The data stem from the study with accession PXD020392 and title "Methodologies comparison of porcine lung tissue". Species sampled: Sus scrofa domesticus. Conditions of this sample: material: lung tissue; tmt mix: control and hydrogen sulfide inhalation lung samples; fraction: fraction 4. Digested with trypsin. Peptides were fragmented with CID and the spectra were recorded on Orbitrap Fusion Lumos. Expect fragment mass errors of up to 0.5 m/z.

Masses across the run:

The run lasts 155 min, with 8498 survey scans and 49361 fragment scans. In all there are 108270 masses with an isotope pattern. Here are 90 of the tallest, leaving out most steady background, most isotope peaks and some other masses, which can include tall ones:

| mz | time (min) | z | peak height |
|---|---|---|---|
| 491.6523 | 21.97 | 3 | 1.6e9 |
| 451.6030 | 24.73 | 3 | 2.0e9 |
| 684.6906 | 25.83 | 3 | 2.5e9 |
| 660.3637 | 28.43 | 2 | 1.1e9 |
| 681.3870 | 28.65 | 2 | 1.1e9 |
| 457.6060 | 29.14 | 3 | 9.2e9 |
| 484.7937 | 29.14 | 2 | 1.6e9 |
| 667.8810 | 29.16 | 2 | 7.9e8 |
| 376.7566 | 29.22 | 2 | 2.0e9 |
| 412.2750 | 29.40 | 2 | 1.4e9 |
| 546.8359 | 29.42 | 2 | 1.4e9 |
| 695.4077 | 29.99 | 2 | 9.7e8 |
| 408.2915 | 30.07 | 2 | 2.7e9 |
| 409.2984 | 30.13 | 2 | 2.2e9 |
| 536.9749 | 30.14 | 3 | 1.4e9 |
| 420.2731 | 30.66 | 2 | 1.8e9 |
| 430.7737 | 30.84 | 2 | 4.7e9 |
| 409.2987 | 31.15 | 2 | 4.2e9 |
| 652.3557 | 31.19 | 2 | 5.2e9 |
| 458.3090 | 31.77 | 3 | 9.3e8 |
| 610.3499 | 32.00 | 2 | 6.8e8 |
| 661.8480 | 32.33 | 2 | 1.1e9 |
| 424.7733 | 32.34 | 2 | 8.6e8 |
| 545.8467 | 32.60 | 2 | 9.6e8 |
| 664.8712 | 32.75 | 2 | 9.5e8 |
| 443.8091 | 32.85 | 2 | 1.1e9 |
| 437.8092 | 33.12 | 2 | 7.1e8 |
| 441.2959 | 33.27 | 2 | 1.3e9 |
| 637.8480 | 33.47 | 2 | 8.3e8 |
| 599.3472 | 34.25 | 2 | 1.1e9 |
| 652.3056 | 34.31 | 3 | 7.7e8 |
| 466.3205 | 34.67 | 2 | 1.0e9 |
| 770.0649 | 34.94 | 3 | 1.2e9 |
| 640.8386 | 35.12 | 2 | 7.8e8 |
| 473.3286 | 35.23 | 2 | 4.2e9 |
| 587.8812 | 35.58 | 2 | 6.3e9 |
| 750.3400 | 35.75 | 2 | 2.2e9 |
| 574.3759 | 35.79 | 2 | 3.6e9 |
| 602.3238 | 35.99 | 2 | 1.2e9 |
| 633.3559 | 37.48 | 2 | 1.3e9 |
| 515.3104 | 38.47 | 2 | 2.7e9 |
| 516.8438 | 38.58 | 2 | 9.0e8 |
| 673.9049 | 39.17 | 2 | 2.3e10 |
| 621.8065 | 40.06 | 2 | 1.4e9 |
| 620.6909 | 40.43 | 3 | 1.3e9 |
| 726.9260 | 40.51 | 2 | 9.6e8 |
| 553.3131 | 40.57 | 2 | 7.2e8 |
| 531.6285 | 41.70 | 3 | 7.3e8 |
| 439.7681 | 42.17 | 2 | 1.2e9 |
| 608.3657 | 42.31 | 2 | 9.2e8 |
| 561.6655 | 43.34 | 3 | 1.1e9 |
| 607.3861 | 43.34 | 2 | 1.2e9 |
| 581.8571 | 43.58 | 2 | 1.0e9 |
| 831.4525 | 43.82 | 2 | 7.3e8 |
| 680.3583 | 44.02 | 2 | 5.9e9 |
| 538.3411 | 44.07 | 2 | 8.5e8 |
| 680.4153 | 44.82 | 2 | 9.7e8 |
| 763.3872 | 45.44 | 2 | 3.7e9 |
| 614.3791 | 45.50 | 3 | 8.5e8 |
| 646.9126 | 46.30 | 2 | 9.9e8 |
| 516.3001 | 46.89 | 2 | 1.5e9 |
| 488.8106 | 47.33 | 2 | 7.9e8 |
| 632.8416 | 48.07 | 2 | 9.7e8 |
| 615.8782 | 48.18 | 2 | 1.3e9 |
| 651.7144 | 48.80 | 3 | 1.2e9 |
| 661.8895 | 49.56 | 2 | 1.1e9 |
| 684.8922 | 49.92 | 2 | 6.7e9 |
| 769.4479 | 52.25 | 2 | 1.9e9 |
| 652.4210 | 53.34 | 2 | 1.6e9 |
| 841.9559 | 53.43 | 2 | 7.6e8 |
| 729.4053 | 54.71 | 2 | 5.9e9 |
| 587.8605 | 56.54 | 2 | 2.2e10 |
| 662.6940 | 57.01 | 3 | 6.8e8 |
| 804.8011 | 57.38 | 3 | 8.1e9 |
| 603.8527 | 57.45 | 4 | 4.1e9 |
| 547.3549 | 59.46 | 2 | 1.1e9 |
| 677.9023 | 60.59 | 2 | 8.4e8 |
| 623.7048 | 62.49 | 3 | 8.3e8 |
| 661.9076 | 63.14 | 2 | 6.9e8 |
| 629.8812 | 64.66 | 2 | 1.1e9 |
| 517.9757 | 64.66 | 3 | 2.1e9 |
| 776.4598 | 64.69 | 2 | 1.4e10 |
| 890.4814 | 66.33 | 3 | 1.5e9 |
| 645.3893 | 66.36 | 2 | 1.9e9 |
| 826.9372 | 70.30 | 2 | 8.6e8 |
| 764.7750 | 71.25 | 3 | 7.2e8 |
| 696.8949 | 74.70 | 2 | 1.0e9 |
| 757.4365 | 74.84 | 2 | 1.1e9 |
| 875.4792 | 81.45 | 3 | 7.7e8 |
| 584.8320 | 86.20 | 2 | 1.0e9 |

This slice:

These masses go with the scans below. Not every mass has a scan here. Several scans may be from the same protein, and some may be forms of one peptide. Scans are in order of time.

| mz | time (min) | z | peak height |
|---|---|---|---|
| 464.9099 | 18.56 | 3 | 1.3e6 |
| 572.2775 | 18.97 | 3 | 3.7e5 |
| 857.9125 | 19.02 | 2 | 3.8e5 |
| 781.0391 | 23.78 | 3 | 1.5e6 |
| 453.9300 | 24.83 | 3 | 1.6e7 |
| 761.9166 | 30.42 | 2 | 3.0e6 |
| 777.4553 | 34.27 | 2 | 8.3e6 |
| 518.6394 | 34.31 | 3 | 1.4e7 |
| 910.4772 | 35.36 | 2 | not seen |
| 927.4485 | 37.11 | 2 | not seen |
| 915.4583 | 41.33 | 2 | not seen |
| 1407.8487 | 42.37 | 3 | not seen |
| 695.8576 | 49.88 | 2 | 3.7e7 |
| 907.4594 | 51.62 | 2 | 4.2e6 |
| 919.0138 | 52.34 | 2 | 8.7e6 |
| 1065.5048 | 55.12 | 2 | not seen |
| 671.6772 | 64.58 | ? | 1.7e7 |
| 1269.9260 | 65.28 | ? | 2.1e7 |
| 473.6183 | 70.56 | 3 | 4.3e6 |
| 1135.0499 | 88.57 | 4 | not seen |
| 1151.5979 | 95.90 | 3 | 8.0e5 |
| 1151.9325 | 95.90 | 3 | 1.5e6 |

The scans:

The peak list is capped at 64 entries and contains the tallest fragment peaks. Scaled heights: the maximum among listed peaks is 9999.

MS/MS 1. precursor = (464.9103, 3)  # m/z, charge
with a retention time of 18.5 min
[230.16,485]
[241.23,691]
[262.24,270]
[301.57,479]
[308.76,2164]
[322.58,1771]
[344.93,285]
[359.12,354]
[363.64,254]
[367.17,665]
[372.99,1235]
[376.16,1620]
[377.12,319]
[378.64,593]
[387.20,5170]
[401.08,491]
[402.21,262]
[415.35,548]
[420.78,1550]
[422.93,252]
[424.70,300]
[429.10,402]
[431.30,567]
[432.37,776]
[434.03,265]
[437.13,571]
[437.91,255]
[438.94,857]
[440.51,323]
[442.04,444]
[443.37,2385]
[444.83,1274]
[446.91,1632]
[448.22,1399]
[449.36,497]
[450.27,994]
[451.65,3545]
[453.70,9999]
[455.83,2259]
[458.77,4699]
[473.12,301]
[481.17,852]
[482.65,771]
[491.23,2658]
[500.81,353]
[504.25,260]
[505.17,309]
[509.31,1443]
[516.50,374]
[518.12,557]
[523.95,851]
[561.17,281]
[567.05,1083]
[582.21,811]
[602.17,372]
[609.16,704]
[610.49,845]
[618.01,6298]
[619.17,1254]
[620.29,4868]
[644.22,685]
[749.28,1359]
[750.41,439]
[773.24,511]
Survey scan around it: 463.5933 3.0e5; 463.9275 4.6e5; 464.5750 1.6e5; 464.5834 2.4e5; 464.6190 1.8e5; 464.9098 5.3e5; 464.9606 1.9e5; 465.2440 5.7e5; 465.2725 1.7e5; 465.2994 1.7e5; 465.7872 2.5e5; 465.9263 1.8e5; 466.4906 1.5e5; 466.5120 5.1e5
Best hit: (tmt)-HNYEEDK(tmt) (very strong, 99%)
Protein: glutathione transferase (A0A8D1GJV1)
Labelled peaks: 322.58 b3(2+) | 359.12 y1-NH3 | 367.17 b1 | 376.16 y1 | 377.12 y1 13C | 387.20 b4(2+) | 451.65 b5(2+) | 458.77 prec-H2O(3+) | 481.17 b2 | 491.23 y2 | 509.31 b6(2+) | 620.29 y3 | 644.22 b3 | 749.28 y4 | 750.41 y4 13C | 773.24 b4

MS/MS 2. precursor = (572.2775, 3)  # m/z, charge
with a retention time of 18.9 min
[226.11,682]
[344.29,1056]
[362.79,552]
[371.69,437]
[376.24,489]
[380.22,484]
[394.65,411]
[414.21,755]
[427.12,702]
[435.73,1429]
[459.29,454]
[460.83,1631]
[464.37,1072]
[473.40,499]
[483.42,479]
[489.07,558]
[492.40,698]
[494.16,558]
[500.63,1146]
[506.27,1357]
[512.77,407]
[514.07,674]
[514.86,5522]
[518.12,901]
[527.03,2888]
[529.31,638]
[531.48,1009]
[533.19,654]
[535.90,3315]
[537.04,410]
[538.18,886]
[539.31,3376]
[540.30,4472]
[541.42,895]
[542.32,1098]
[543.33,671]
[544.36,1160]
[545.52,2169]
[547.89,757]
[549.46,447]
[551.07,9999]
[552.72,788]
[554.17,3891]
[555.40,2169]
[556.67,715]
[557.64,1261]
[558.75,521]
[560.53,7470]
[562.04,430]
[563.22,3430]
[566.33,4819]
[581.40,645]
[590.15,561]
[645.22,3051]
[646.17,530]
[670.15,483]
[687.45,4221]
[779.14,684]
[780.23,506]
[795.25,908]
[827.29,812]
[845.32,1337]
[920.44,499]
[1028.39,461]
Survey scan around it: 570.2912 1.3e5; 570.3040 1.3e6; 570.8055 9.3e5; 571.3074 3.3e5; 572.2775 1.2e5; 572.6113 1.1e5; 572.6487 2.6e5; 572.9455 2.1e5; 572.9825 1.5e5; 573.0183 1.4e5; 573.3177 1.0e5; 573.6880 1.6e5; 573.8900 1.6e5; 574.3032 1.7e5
Best hit: (tmt)-GDENPQGTPTGEGAR (very strong, 99%)
Protein: C-type lectin domain family 11 member A (A0A4X1VVG1)
Labelled peaks: 344.29 y7(2+) | 394.65 y8(2+) | 435.73 b6(2+) | 464.37 b7(2+) | 514.86 b8(2+) | 527.03 y11-H2O(2+) | 531.48 b3 | 535.90 y11(2+) | 554.17 b9-H2O(2+) | 563.22 b9(2+) | 566.33 prec-H2O(3+) | 645.22 b4 | 646.17 b4 13C | 687.45 y7 | 845.32 y9 | 1028.39 b8

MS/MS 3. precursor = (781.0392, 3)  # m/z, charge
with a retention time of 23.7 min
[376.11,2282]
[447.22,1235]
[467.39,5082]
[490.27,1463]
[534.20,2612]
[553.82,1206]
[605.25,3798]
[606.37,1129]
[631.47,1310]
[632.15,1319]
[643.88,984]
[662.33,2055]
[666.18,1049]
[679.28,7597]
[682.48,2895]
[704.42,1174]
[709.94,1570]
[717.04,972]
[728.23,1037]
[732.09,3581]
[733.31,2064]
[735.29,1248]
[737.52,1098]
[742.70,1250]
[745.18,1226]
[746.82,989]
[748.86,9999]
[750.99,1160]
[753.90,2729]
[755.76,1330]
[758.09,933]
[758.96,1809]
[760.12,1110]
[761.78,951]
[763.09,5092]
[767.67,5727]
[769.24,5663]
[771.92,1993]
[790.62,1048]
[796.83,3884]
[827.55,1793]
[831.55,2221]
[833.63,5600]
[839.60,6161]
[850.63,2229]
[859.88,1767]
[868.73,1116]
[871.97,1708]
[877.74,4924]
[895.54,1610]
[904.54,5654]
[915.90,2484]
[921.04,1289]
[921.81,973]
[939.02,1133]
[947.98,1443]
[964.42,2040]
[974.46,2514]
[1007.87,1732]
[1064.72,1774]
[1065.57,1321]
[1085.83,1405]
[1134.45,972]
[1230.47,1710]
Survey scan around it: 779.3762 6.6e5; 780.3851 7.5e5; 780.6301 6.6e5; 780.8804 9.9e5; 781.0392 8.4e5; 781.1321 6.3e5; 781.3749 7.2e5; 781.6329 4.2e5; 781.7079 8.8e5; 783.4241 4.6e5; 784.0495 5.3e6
Best hit: (tmt)-SLSGEDSTQQTQTSGASASNR (strong, 90%)
Protein: E3 ubiquitin-protein ligase RNF115 (RNF115, A0A287B0T0)
Labelled peaks: 376.11 y3 | 447.22 y4 | 534.20 y5 | 605.25 y6 | 606.37 y6 13C | 662.33 y7 | 682.48 b11(2+) | 746.82 b12(2+) | 796.83 b13(2+) | 859.88 b15-H2O(2+) | 895.54 b16-H2O(2+) | 904.54 b16(2+) | 939.02 b17-H2O(2+) | 974.46 b18-H2O(2+) | 1134.45 b9

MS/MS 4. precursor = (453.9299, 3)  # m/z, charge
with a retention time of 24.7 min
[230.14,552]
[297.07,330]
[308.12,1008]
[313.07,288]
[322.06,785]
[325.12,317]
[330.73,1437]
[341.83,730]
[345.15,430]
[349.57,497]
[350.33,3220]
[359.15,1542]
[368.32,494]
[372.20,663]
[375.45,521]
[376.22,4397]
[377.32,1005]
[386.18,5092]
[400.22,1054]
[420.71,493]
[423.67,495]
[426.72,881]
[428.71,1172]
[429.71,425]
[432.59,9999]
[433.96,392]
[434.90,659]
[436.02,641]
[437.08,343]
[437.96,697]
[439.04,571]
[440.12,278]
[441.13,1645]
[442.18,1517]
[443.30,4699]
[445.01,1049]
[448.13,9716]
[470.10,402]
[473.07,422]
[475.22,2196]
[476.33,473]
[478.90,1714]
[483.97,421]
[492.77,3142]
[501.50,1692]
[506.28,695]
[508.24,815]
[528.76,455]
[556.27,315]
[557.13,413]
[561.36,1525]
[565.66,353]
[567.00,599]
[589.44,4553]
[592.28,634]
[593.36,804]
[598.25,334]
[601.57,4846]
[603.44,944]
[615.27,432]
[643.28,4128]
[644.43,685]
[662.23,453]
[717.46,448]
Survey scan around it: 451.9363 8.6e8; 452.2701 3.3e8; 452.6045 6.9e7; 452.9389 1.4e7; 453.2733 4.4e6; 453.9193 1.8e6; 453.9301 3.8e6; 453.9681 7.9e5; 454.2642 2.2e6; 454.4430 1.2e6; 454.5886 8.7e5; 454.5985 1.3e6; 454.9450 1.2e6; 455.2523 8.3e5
Best hit: (tmt)-EFHQNVK(tmt) (very strong, 99%)
Protein: Cysteine and histidine-rich domain-containing protein 1 (CHORDC1, A9YUB1)
Labelled peaks: 359.15 b1 or y4(2+) | 376.22 y1 | 377.32 y1 13C | 386.18 b4(2+) | 443.30 b5(2+) | 448.13 prec-H2O(3+) | 475.22 y2 | 476.33 y2 13C | 492.77 b6(2+) | 501.50 y6(2+) | 506.28 b2 | 589.44 y3 | 615.27 a3 | 643.28 b3 | 644.43 b3 13C | 717.46 y4

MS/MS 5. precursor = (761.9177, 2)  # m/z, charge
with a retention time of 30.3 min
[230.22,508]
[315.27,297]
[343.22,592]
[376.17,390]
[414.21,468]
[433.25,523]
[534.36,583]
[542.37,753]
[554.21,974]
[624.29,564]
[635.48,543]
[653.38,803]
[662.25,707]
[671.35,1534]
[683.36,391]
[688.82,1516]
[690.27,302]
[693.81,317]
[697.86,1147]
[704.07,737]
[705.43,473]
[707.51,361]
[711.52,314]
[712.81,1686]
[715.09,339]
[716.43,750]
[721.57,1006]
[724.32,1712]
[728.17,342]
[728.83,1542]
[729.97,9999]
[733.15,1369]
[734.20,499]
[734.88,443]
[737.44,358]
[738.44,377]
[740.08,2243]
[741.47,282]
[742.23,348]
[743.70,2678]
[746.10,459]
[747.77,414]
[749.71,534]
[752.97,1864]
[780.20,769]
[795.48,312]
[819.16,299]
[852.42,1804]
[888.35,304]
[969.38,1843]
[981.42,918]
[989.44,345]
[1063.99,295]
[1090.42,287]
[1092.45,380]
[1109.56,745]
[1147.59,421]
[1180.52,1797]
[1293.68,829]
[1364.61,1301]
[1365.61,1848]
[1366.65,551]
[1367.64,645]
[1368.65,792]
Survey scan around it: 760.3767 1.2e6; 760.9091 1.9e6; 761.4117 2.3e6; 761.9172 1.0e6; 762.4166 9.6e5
Best hit: (tmt)-LAQEGC(cam)TTGK(tmt) (very strong, 99%)
Protein: Cysteine and histidine-rich domain-containing protein 1 (CHORDC1, A9YUB1)
Labelled peaks: 315.27 a1 | 343.22 b1 | 376.17 y1 | 414.21 b2 | 433.25 y2 | 534.36 y3 | 542.37 b3 | 635.48 y4 | 653.38 b4-H2O | 671.35 b4 | 752.97 prec-H2O(2+) | 795.48 y5 | 852.42 y6 | 888.35 b6 | 981.42 y7 | 989.44 b7 | 1090.42 b8 | 1092.45 y8-NH3 | 1109.56 y8 | 1147.59 b9 | 1180.52 y9

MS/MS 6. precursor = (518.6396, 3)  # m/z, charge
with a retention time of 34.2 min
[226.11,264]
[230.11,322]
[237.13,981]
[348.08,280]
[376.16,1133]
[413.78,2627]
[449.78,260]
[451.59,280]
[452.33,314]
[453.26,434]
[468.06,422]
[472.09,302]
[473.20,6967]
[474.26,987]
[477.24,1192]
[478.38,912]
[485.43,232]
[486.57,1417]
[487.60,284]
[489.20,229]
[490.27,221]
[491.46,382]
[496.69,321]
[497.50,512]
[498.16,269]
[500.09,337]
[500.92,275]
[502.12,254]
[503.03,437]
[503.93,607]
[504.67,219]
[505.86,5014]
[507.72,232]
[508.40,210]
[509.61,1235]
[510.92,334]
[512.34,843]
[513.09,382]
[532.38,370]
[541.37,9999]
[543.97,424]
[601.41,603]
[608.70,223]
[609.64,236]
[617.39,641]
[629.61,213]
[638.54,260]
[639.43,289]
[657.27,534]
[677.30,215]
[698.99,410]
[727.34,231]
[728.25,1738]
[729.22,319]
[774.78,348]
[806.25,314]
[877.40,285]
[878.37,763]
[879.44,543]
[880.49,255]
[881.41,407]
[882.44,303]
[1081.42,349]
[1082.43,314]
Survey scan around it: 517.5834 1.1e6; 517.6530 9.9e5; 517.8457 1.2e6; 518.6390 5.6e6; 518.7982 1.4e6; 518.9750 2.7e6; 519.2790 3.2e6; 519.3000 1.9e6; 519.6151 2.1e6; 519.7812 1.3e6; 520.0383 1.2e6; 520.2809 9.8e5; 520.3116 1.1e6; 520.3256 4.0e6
Best hit: (tmt)-LQGEAPQGAPK(tmt) (very strong, 99%)
Protein: PH domain-containing protein (A0A8D1IBP1)
Labelled peaks: 237.13 y2(2+) | 376.16 y1 | 413.78 y6(2+) | 473.20 y2 | 474.26 y2 13C | 477.24 b7(2+) | 505.86 b8(2+) | 541.37 b9(2+) | 601.41 y4 | 657.27 b4 | 728.25 b5 | 729.22 b5 13C | 1081.42 b9

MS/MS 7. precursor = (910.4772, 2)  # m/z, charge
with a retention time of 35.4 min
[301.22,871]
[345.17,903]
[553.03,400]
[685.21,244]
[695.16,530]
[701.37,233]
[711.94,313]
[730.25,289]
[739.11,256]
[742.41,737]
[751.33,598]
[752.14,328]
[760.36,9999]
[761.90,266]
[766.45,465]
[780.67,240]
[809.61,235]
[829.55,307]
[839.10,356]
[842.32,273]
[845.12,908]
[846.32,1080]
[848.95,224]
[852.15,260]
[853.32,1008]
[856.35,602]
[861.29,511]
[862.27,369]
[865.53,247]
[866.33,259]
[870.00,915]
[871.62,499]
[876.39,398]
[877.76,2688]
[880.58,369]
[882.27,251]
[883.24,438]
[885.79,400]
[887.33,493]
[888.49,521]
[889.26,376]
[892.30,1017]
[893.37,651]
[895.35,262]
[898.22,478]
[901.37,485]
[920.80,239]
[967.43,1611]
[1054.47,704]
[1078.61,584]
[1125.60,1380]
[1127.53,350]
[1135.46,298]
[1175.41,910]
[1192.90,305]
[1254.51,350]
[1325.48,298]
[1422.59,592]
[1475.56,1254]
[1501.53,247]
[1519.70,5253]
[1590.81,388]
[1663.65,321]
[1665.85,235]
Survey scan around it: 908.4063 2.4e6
Best hit: (tmt)-APPAEASPQGPQDLGR (very strong, 99%)
Protein: Extended synaptotagmin-2 (ESYT2, A0A8D1GIE0)
Labelled peaks: 301.22 b1 | 345.17 y3 | 685.21 y6 | 695.16 b5 | 711.94 y14(2+) | 742.41 y7 | 760.36 y15(2+) | 766.45 b6 | 853.32 b7 | 967.43 y9 | 1054.47 y10 | 1078.61 b9 | 1125.60 y11 | 1135.46 b10 | 1254.51 y12 | 1325.48 y13 | 1422.59 y14 | 1475.56 b13 | 1519.70 y15

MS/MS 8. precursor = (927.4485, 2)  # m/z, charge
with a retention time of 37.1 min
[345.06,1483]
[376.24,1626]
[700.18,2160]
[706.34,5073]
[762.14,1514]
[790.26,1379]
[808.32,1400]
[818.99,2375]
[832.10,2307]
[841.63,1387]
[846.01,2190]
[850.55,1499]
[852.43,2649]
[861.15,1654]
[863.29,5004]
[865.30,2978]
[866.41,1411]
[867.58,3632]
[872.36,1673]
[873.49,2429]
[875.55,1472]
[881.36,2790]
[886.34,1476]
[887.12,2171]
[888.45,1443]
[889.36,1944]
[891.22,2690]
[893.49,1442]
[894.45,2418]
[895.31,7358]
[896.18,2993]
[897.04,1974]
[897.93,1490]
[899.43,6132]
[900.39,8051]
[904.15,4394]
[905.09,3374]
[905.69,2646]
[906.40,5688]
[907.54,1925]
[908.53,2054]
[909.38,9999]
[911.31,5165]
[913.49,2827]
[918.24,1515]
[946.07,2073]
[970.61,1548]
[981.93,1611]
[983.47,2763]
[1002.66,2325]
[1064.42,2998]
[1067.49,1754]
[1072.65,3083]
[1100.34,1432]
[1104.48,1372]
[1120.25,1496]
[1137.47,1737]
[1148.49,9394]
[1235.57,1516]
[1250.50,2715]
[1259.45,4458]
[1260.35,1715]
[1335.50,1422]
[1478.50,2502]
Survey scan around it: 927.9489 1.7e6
Best hit: (tmt)-DSTAWNEDSGGEK(tmt) (very strong, 99%)
Protein: Nucleolar protein 8 (NOL8, A0A0B8RTF4)
Labelled peaks: 345.06 b1 | 376.24 y1 | 706.34 y5 | 790.26 b5 | 886.34 b6-H2O | 918.24 prec-H2O(2+) | 1064.42 y8 | 1148.49 b8 | 1235.57 b9 | 1250.50 y9 | 1478.50 b12

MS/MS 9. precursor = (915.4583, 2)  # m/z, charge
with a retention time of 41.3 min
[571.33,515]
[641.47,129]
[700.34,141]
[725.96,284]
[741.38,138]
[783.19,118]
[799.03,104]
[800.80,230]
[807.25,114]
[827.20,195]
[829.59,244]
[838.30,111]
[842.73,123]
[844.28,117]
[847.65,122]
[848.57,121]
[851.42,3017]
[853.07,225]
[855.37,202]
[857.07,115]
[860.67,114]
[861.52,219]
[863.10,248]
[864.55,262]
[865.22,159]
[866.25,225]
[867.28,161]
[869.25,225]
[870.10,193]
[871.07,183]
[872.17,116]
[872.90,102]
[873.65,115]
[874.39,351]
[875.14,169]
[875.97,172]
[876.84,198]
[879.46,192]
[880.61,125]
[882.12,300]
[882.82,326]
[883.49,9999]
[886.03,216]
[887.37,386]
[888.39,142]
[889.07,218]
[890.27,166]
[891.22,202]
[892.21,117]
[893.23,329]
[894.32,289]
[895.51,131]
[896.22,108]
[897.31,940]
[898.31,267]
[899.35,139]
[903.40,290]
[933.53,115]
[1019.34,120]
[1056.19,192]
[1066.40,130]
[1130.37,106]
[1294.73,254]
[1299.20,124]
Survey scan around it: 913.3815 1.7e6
Best hit: (tmt)-EGGQVYGTM(ox)GGM(ox)LIR (weak, 60%) or none of these (weak, 40%)
Protein: Proteasome subunit beta (PSMB9, A0A8D0M8D0), if the peptide is right
Labelled peaks: 903.40 b7-NH3

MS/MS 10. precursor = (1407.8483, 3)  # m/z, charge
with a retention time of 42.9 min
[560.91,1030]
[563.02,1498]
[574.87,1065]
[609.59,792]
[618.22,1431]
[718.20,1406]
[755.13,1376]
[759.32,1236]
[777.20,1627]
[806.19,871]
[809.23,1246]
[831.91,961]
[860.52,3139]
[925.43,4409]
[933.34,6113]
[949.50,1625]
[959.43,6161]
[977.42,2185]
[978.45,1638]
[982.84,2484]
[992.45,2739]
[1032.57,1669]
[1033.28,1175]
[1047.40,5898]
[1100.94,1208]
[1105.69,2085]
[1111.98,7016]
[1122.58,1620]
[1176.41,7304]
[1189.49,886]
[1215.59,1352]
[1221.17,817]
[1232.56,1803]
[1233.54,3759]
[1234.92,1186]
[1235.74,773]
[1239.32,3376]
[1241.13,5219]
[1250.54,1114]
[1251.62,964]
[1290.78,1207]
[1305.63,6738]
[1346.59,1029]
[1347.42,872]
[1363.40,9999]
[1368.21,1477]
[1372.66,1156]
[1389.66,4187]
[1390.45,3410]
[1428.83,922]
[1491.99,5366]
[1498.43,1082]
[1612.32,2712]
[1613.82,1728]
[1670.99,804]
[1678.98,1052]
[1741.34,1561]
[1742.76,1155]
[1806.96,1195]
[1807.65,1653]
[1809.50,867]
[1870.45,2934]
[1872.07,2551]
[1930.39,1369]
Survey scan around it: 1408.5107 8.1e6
Best hit: (tmt)-K(tmt)EEEEDEEDEEDEEEEEDEEDEEEEEDDDD (very strong, 99%)
Protein: High mobility group protein B1 (HMGB1, P12682)
Labelled peaks: 609.59 b6(2+) | 925.43 b11(2+) | 982.84 b12(2+) | 1047.40 b13(2+) | 1111.98 b14(2+) | 1176.41 b15(2+) | 1221.17 y10-H2O | 1239.32 y10 | 1241.13 b16(2+) | 1305.63 b17(2+) | 1363.40 b18(2+) | 1368.21 y11 | 1491.99 b20(2+) | 1612.32 y13 | 1678.98 b23(2+) | 1741.34 y14 | 1807.65 b25(2+) | 1870.45 y15 | 1872.07 b26(2+)

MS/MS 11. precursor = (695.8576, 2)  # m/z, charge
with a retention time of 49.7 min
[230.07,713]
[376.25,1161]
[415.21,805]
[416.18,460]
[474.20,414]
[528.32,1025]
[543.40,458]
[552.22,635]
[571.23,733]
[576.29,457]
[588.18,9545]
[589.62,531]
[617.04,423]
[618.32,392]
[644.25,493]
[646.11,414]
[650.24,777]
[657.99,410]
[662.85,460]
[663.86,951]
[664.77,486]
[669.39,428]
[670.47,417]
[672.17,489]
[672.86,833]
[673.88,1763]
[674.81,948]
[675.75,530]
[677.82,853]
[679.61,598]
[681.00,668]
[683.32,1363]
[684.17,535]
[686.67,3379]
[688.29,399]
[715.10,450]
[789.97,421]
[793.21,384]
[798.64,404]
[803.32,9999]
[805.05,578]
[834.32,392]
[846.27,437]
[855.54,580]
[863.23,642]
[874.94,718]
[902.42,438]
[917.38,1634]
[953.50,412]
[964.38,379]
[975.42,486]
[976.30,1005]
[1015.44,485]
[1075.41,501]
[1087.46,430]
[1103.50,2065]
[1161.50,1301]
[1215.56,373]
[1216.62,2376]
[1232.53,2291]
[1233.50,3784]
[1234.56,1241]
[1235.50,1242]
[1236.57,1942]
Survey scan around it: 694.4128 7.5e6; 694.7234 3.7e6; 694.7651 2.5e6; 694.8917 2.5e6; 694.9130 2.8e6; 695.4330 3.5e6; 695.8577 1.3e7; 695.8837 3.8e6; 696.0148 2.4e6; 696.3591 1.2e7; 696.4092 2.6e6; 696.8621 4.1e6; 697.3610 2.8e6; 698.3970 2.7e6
Best hit: (tmt)-GQLC(cam)DNWIR (very strong, 99%)
Protein: Lipocalin/cytosolic fatty-acid binding domain-containing protein (BBLN, A0A8D1SPS6)
Labelled peaks: 415.21 b2 | 474.20 y3 | 528.32 b3 | 571.23 y4-NH3 | 588.18 y4 | 686.67 prec-H2O(2+) | 688.29 b4 | 803.32 b5 | 846.27 y6-NH3 | 917.38 b6 | 976.30 y7 | 1087.46 y8-NH3 | 1103.50 b7 | 1216.62 b8

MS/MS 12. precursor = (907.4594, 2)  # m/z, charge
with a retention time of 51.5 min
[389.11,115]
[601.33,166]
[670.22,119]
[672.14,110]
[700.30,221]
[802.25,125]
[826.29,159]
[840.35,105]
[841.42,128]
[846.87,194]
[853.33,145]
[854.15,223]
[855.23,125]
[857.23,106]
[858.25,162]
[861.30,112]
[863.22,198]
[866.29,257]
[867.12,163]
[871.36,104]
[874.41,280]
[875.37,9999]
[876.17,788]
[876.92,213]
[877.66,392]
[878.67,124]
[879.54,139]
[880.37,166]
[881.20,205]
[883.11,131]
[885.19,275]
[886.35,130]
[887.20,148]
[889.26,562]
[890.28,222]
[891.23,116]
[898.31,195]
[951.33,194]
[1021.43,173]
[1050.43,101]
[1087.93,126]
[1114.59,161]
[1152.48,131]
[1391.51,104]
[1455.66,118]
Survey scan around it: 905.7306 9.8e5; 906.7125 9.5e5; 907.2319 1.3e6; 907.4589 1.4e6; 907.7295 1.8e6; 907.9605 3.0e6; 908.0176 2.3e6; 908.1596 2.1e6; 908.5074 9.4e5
Best hit: (tmt)-EGGQVYGTMGGM(ox)LIR (moderate, 80%) or (tmt)-EGGQVYGTM(ox)GGMLIR (very weak, 10%)
Too few site-determining ions to place the modification firmly.
Protein: Proteasome subunit beta (PSMB9, A0A8D0M8D0)
Labelled peaks under the best match: 700.30 b5

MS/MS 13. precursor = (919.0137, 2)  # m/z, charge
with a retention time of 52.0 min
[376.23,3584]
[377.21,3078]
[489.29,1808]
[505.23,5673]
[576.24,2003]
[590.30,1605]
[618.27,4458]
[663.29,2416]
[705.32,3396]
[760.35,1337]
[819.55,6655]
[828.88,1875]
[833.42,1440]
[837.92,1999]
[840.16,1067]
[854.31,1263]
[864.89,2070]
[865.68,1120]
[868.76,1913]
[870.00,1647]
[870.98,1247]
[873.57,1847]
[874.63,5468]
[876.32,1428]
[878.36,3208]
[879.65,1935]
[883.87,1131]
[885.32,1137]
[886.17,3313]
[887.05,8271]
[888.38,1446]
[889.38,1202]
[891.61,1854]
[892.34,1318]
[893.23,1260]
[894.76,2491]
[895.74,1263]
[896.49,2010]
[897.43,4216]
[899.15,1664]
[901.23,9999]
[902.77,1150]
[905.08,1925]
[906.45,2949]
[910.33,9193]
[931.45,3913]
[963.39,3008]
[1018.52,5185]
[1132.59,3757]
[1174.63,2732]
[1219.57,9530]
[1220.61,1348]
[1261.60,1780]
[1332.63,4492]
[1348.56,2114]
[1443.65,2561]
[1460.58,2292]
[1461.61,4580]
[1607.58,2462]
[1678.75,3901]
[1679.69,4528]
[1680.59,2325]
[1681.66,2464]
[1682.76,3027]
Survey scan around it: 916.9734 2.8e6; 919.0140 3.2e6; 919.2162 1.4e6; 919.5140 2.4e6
Best hit: (tmt)-FQLSNSGPNSSLK(tmt) (very strong, 99%)
Protein: Extended synaptotagmin-2 (ESYT2, A0A8D1GIE0)
Labelled peaks: 376.23 y1 | 489.29 y2 | 505.23 b2 | 576.24 y3 | 590.30 a3 | 618.27 b3 | 663.29 y4 | 705.32 b4 | 760.35 y5-NH3 | 819.55 b5 | 874.63 y6 | 888.38 b6-H2O | 906.45 b6 | 910.33 prec-H2O(2+) | 931.45 y7 | 963.39 b7 | 1018.52 y8 | 1132.59 y9 | 1174.63 b9 | 1219.57 y10 | 1220.61 y10 13C | 1261.60 b10 | 1332.63 y11 | 1348.56 b11 | 1443.65 b12-H2O | 1461.61 b12

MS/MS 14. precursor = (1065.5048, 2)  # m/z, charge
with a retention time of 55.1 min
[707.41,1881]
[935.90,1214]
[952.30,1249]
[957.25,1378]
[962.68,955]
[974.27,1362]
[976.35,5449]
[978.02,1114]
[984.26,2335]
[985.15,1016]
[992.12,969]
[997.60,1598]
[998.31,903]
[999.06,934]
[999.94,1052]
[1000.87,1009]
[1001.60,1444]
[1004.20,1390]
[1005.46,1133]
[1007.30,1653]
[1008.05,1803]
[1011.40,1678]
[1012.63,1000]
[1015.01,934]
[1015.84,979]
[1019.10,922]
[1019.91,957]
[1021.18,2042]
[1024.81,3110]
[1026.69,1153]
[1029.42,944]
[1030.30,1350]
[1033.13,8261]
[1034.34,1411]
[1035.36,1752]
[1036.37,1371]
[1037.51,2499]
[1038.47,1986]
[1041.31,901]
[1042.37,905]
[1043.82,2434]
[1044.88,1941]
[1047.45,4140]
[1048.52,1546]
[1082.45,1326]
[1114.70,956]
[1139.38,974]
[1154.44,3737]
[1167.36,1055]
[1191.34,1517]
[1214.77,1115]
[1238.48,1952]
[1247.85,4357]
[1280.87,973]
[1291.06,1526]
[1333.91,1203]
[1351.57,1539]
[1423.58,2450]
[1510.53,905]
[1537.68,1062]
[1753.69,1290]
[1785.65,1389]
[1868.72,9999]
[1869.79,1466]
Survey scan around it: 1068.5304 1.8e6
Best hit: (tmt)-DSSTSPGDYVLSVSEN(deam)SR (very strong, 98%)
Protein: 14-3-3 protein epsilon (CRK, A0A8D0U348)
Labelled peaks: 976.35 b8 | 1139.38 b9 | 1154.44 y10 | 1238.48 b10 | 1351.57 b11 | 1423.58 y13 | 1510.53 y14 | 1537.68 b13 | 1753.69 b15 | 1785.65 y17 | 1868.72 b16 | 1869.79 b16 13C

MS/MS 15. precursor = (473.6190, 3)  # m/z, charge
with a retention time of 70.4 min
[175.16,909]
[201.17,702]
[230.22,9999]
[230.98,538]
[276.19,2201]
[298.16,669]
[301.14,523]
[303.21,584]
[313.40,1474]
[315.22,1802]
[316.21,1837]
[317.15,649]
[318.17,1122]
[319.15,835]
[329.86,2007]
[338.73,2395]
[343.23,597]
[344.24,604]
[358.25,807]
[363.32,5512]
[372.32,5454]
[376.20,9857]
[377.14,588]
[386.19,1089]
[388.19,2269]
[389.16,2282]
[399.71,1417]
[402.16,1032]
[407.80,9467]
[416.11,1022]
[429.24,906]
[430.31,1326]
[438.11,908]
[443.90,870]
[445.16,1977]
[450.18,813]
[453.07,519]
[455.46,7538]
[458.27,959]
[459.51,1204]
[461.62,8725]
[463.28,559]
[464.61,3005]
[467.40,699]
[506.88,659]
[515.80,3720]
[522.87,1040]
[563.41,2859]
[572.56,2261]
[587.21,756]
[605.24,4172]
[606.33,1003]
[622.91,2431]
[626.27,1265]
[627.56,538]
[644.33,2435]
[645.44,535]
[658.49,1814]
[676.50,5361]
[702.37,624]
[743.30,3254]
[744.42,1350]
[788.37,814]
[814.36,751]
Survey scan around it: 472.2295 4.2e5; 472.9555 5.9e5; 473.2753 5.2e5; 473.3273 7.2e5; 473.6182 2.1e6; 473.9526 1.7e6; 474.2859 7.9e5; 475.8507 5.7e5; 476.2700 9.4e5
Best hit: (tmt)-ILSTVAESITR (very strong, 99%)
Protein: Ectonucleoside triphosphate diphosphohydrolase 1 (ENTPD1, Q9MYU4)
Labelled peaks: 175.16 y1 | 276.19 y2 | 303.21 y5(2+) | 315.22 a1 | 338.73 y6(2+) | 343.23 b1 | 363.32 b5-H2O(2+) | 372.32 b5(2+) | 388.19 y7(2+) | 389.16 y3 | 407.80 b6(2+) | 458.27 y4-H2O | 463.28 b7-H2O(2+) | 506.88 b8-H2O(2+) | 515.80 b8(2+) | 563.41 b9-H2O(2+) | 572.56 b9(2+) | 587.21 y5-H2O | 605.24 y5 | 606.33 y5 13C | 622.91 b10(2+) | 626.27 b4-H2O | 644.33 b4 | 645.44 b4 13C | 676.50 y6 | 743.30 b5 | 744.42 b5 13C | 814.36 b6

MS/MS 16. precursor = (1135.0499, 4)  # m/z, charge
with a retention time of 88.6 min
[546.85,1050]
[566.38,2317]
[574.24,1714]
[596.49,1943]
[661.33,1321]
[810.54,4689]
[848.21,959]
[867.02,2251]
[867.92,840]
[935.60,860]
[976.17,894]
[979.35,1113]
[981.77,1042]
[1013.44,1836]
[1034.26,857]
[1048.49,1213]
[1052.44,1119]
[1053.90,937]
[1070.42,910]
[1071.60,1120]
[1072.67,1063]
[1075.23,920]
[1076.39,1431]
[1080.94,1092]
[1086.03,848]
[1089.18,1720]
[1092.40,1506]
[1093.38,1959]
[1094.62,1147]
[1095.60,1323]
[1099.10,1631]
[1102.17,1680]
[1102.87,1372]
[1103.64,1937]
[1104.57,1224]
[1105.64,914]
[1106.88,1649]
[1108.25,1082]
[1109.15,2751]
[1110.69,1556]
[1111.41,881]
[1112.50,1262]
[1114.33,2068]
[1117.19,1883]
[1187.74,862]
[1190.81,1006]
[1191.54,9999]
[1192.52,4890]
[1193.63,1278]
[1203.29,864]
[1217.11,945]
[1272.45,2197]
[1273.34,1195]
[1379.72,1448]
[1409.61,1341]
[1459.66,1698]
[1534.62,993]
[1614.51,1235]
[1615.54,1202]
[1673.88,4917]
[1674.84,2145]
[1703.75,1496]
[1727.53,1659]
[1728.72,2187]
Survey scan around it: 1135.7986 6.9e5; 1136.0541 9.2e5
Best hit: (tmt)-SESGEEMLVPFQDTPVEVEQNTELPDYLPEDESPTK(tmt) (strong, 90%)
Protein: Armadillo repeat-containing protein 1 (ARMC1, F1RTB0)
Labelled peaks: 566.38 y8(2+) | 574.24 y3 | 661.33 y4 | 810.54 y12(2+) | 848.21 b6 | 867.02 y13(2+) | 979.35 b7 | 1034.26 y7 | 1092.40 b8 | 1102.87 b18(2+) or y17(2+) | 1191.54 b9 | 1192.52 b9 13C | 1217.11 y19(2+) | 1379.72 y22(2+) | 1459.66 b24(2+) | 1673.88 y27(2+) | 1703.75 b28(2+)

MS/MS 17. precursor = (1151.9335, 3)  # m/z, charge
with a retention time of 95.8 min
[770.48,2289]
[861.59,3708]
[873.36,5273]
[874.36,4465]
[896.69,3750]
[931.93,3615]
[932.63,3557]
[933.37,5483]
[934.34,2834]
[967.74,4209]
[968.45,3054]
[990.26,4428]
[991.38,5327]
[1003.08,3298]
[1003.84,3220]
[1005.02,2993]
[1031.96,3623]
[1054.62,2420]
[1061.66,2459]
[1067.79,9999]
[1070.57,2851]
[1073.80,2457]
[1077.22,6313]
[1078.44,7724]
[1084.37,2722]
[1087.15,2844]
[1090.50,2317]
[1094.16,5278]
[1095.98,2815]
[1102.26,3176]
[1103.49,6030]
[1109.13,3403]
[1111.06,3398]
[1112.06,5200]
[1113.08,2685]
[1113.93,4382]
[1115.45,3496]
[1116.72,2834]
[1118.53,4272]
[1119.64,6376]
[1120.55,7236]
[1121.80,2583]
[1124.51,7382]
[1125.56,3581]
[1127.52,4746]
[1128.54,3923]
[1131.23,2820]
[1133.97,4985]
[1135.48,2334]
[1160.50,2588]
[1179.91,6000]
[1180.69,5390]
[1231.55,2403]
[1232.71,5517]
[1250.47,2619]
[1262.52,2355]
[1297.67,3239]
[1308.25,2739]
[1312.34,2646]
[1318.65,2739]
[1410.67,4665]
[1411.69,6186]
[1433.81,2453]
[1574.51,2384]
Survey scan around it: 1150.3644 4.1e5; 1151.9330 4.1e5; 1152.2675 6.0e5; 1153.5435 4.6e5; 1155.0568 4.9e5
Best hit: (tmt)-SNLESIPLTLLPAAAAAAAGAATASGGEEGGGSAGGR picked at isotope +1 (weak, 55%) or none of these (weak, 45%)
Protein: Exocyst complex component 8 (EXOC8, A0A8D0SFV4), if the peptide is right
Labelled peaks: 873.36 b6 | 933.37 y11 | 934.34 y11 13C | 967.74 b18(2+) | 990.26 y12 | 1003.08 b19(2+) | 1031.96 b20(2+) | 1077.22 y13 | 1078.44 y27(2+) | 1131.23 y14-NH3 | 1135.48 y28(2+) | 1297.67 b10 | 1410.67 b11

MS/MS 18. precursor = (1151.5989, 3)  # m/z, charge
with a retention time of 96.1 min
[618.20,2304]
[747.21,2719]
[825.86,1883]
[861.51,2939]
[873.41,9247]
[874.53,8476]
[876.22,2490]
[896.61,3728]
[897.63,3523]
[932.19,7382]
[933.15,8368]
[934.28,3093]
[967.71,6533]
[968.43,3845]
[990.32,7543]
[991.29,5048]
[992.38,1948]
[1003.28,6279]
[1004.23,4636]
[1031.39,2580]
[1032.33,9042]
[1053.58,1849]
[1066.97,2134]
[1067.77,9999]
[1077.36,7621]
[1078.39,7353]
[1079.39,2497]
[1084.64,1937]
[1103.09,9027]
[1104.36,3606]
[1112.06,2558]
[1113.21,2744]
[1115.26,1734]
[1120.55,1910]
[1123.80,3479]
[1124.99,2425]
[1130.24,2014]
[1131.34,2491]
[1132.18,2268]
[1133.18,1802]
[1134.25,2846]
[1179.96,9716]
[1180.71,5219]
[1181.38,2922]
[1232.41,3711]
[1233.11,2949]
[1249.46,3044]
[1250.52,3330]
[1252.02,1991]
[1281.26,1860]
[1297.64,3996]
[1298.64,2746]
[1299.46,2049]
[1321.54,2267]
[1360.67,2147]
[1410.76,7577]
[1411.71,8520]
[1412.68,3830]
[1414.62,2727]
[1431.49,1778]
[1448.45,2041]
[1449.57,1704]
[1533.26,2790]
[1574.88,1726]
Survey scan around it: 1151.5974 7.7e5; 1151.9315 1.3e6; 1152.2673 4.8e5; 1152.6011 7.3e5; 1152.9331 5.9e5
Best hit: (tmt)-SNLESIPLTLLPAAAAAAAGAATASGGEEGGGSAGGR (strong, 90%)
Protein: Exocyst complex component 8 (EXOC8, A0A8D0SFV4)
Labelled peaks: 618.20 y8 | 747.21 y9 | 873.41 b6 | 876.22 y10 | 967.71 b18(2+) | 990.32 y12 | 991.29 y12 13C | 1003.28 b19(2+) | 1031.39 b20(2+) | 1066.97 b21(2+) | 1077.36 y13 | 1103.09 b22(2+) | 1131.34 y14-NH3 | 1232.41 b25(2+) or y15-NH3 | 1233.11 y30-H2O(2+) | 1249.46 y15 | 1297.64 b10 | 1298.64 b10 13C | 1410.76 b11 | 1431.49 y18-NH3 | 1448.45 y18 | 1449.57 y18 13C

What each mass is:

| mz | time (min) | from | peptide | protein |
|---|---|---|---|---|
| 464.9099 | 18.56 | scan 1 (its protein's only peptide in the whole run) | (tmt)-HNYEEDK(tmt) | glutathione transferase (A0A8D1GJV1) (rests on one peptide) |
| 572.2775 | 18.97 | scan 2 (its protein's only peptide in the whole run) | (tmt)-GDENPQGTPTGEGAR | C-type lectin domain family 11 member A (A0A4X1VVG1) (rests on one peptide) |
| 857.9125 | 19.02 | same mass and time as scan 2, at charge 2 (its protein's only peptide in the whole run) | (tmt)-GDENPQGTPTGEGAR | C-type lectin domain family 11 member A (A0A4X1VVG1) (rests on one peptide) |
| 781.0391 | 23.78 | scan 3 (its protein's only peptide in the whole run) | (tmt)-SLSGEDSTQQTQTSGASASNR | RNF115 (rests on one peptide) |
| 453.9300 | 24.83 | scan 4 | (tmt)-EFHQNVK(tmt) | CHORDC1 |
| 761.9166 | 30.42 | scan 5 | (tmt)-LAQEGC(cam)TTGK(tmt) | CHORDC1 |
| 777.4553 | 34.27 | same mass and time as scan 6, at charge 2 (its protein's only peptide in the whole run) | (tmt)-LQGEAPQGAPK(tmt) | PH domain-containing protein (A0A8D1IBP1) (rests on one peptide) |
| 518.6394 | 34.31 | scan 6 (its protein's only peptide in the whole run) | (tmt)-LQGEAPQGAPK(tmt) | PH domain-containing protein (A0A8D1IBP1) (rests on one peptide) |
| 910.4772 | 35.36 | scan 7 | (tmt)-APPAEASPQGPQDLGR | ESYT2 |
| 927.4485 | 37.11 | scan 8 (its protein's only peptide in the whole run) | (tmt)-DSTAWNEDSGGEK(tmt) | NOL8 (rests on one peptide) |
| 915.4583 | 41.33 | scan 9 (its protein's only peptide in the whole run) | (tmt)-EGGQVYGTM(ox)GGM(ox)LIR (uncertain) | PSMB9, if the peptide is right (rests on one peptide) |
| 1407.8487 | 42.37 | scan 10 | (tmt)-K(tmt)EEEEDEEDEEDEEEEEDEEDEEEEEDDDD | HMGB1 |
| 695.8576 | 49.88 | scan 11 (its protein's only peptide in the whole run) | (tmt)-GQLC(cam)DNWIR | BBLN (rests on one peptide) |
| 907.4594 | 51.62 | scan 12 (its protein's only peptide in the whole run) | (tmt)-EGGQVYGTMGGM(ox)LIR (site uncertain) | PSMB9 (rests on one peptide) |
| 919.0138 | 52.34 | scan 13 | (tmt)-FQLSNSGPNSSLK(tmt) | ESYT2 |
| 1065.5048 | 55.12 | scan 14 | (tmt)-DSSTSPGDYVLSVSEN(deam)SR | CRK |
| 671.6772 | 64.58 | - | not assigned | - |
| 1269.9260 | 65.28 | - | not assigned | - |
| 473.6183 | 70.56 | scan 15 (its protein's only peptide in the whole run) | (tmt)-ILSTVAESITR | ENTPD1 (rests on one peptide) |
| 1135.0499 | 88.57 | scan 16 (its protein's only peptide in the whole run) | (tmt)-SESGEEMLVPFQDTPVEVEQNTELPDYLPEDESPTK(tmt) | ARMC1 (rests on one peptide) |
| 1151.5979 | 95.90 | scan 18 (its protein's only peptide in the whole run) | (tmt)-SNLESIPLTLLPAAAAAAAGAATASGGEEGGGSAGGR | EXOC8 (rests on one peptide) |
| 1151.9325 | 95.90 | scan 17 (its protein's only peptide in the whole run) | (tmt)-SNLESIPLTLLPAAAAAAAGAATASGGEEGGGSAGGR picked at isotope +1 (uncertain) | EXOC8, if the peptide is right (rests on one peptide) |

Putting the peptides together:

- Scans 4 and 5: 2 peptides of Cysteine and histidine-rich domain-containing protein 1 (CHORDC1, A9YUB1). These scans cover residues 206-215 and 275-281 of its 332 residues.
- Scans 7 and 13: 2 peptides of Extended synaptotagmin-2 (ESYT2, A0A8D1GIE0). These scans cover residues 587-599 and 672-687 of its 877 residues.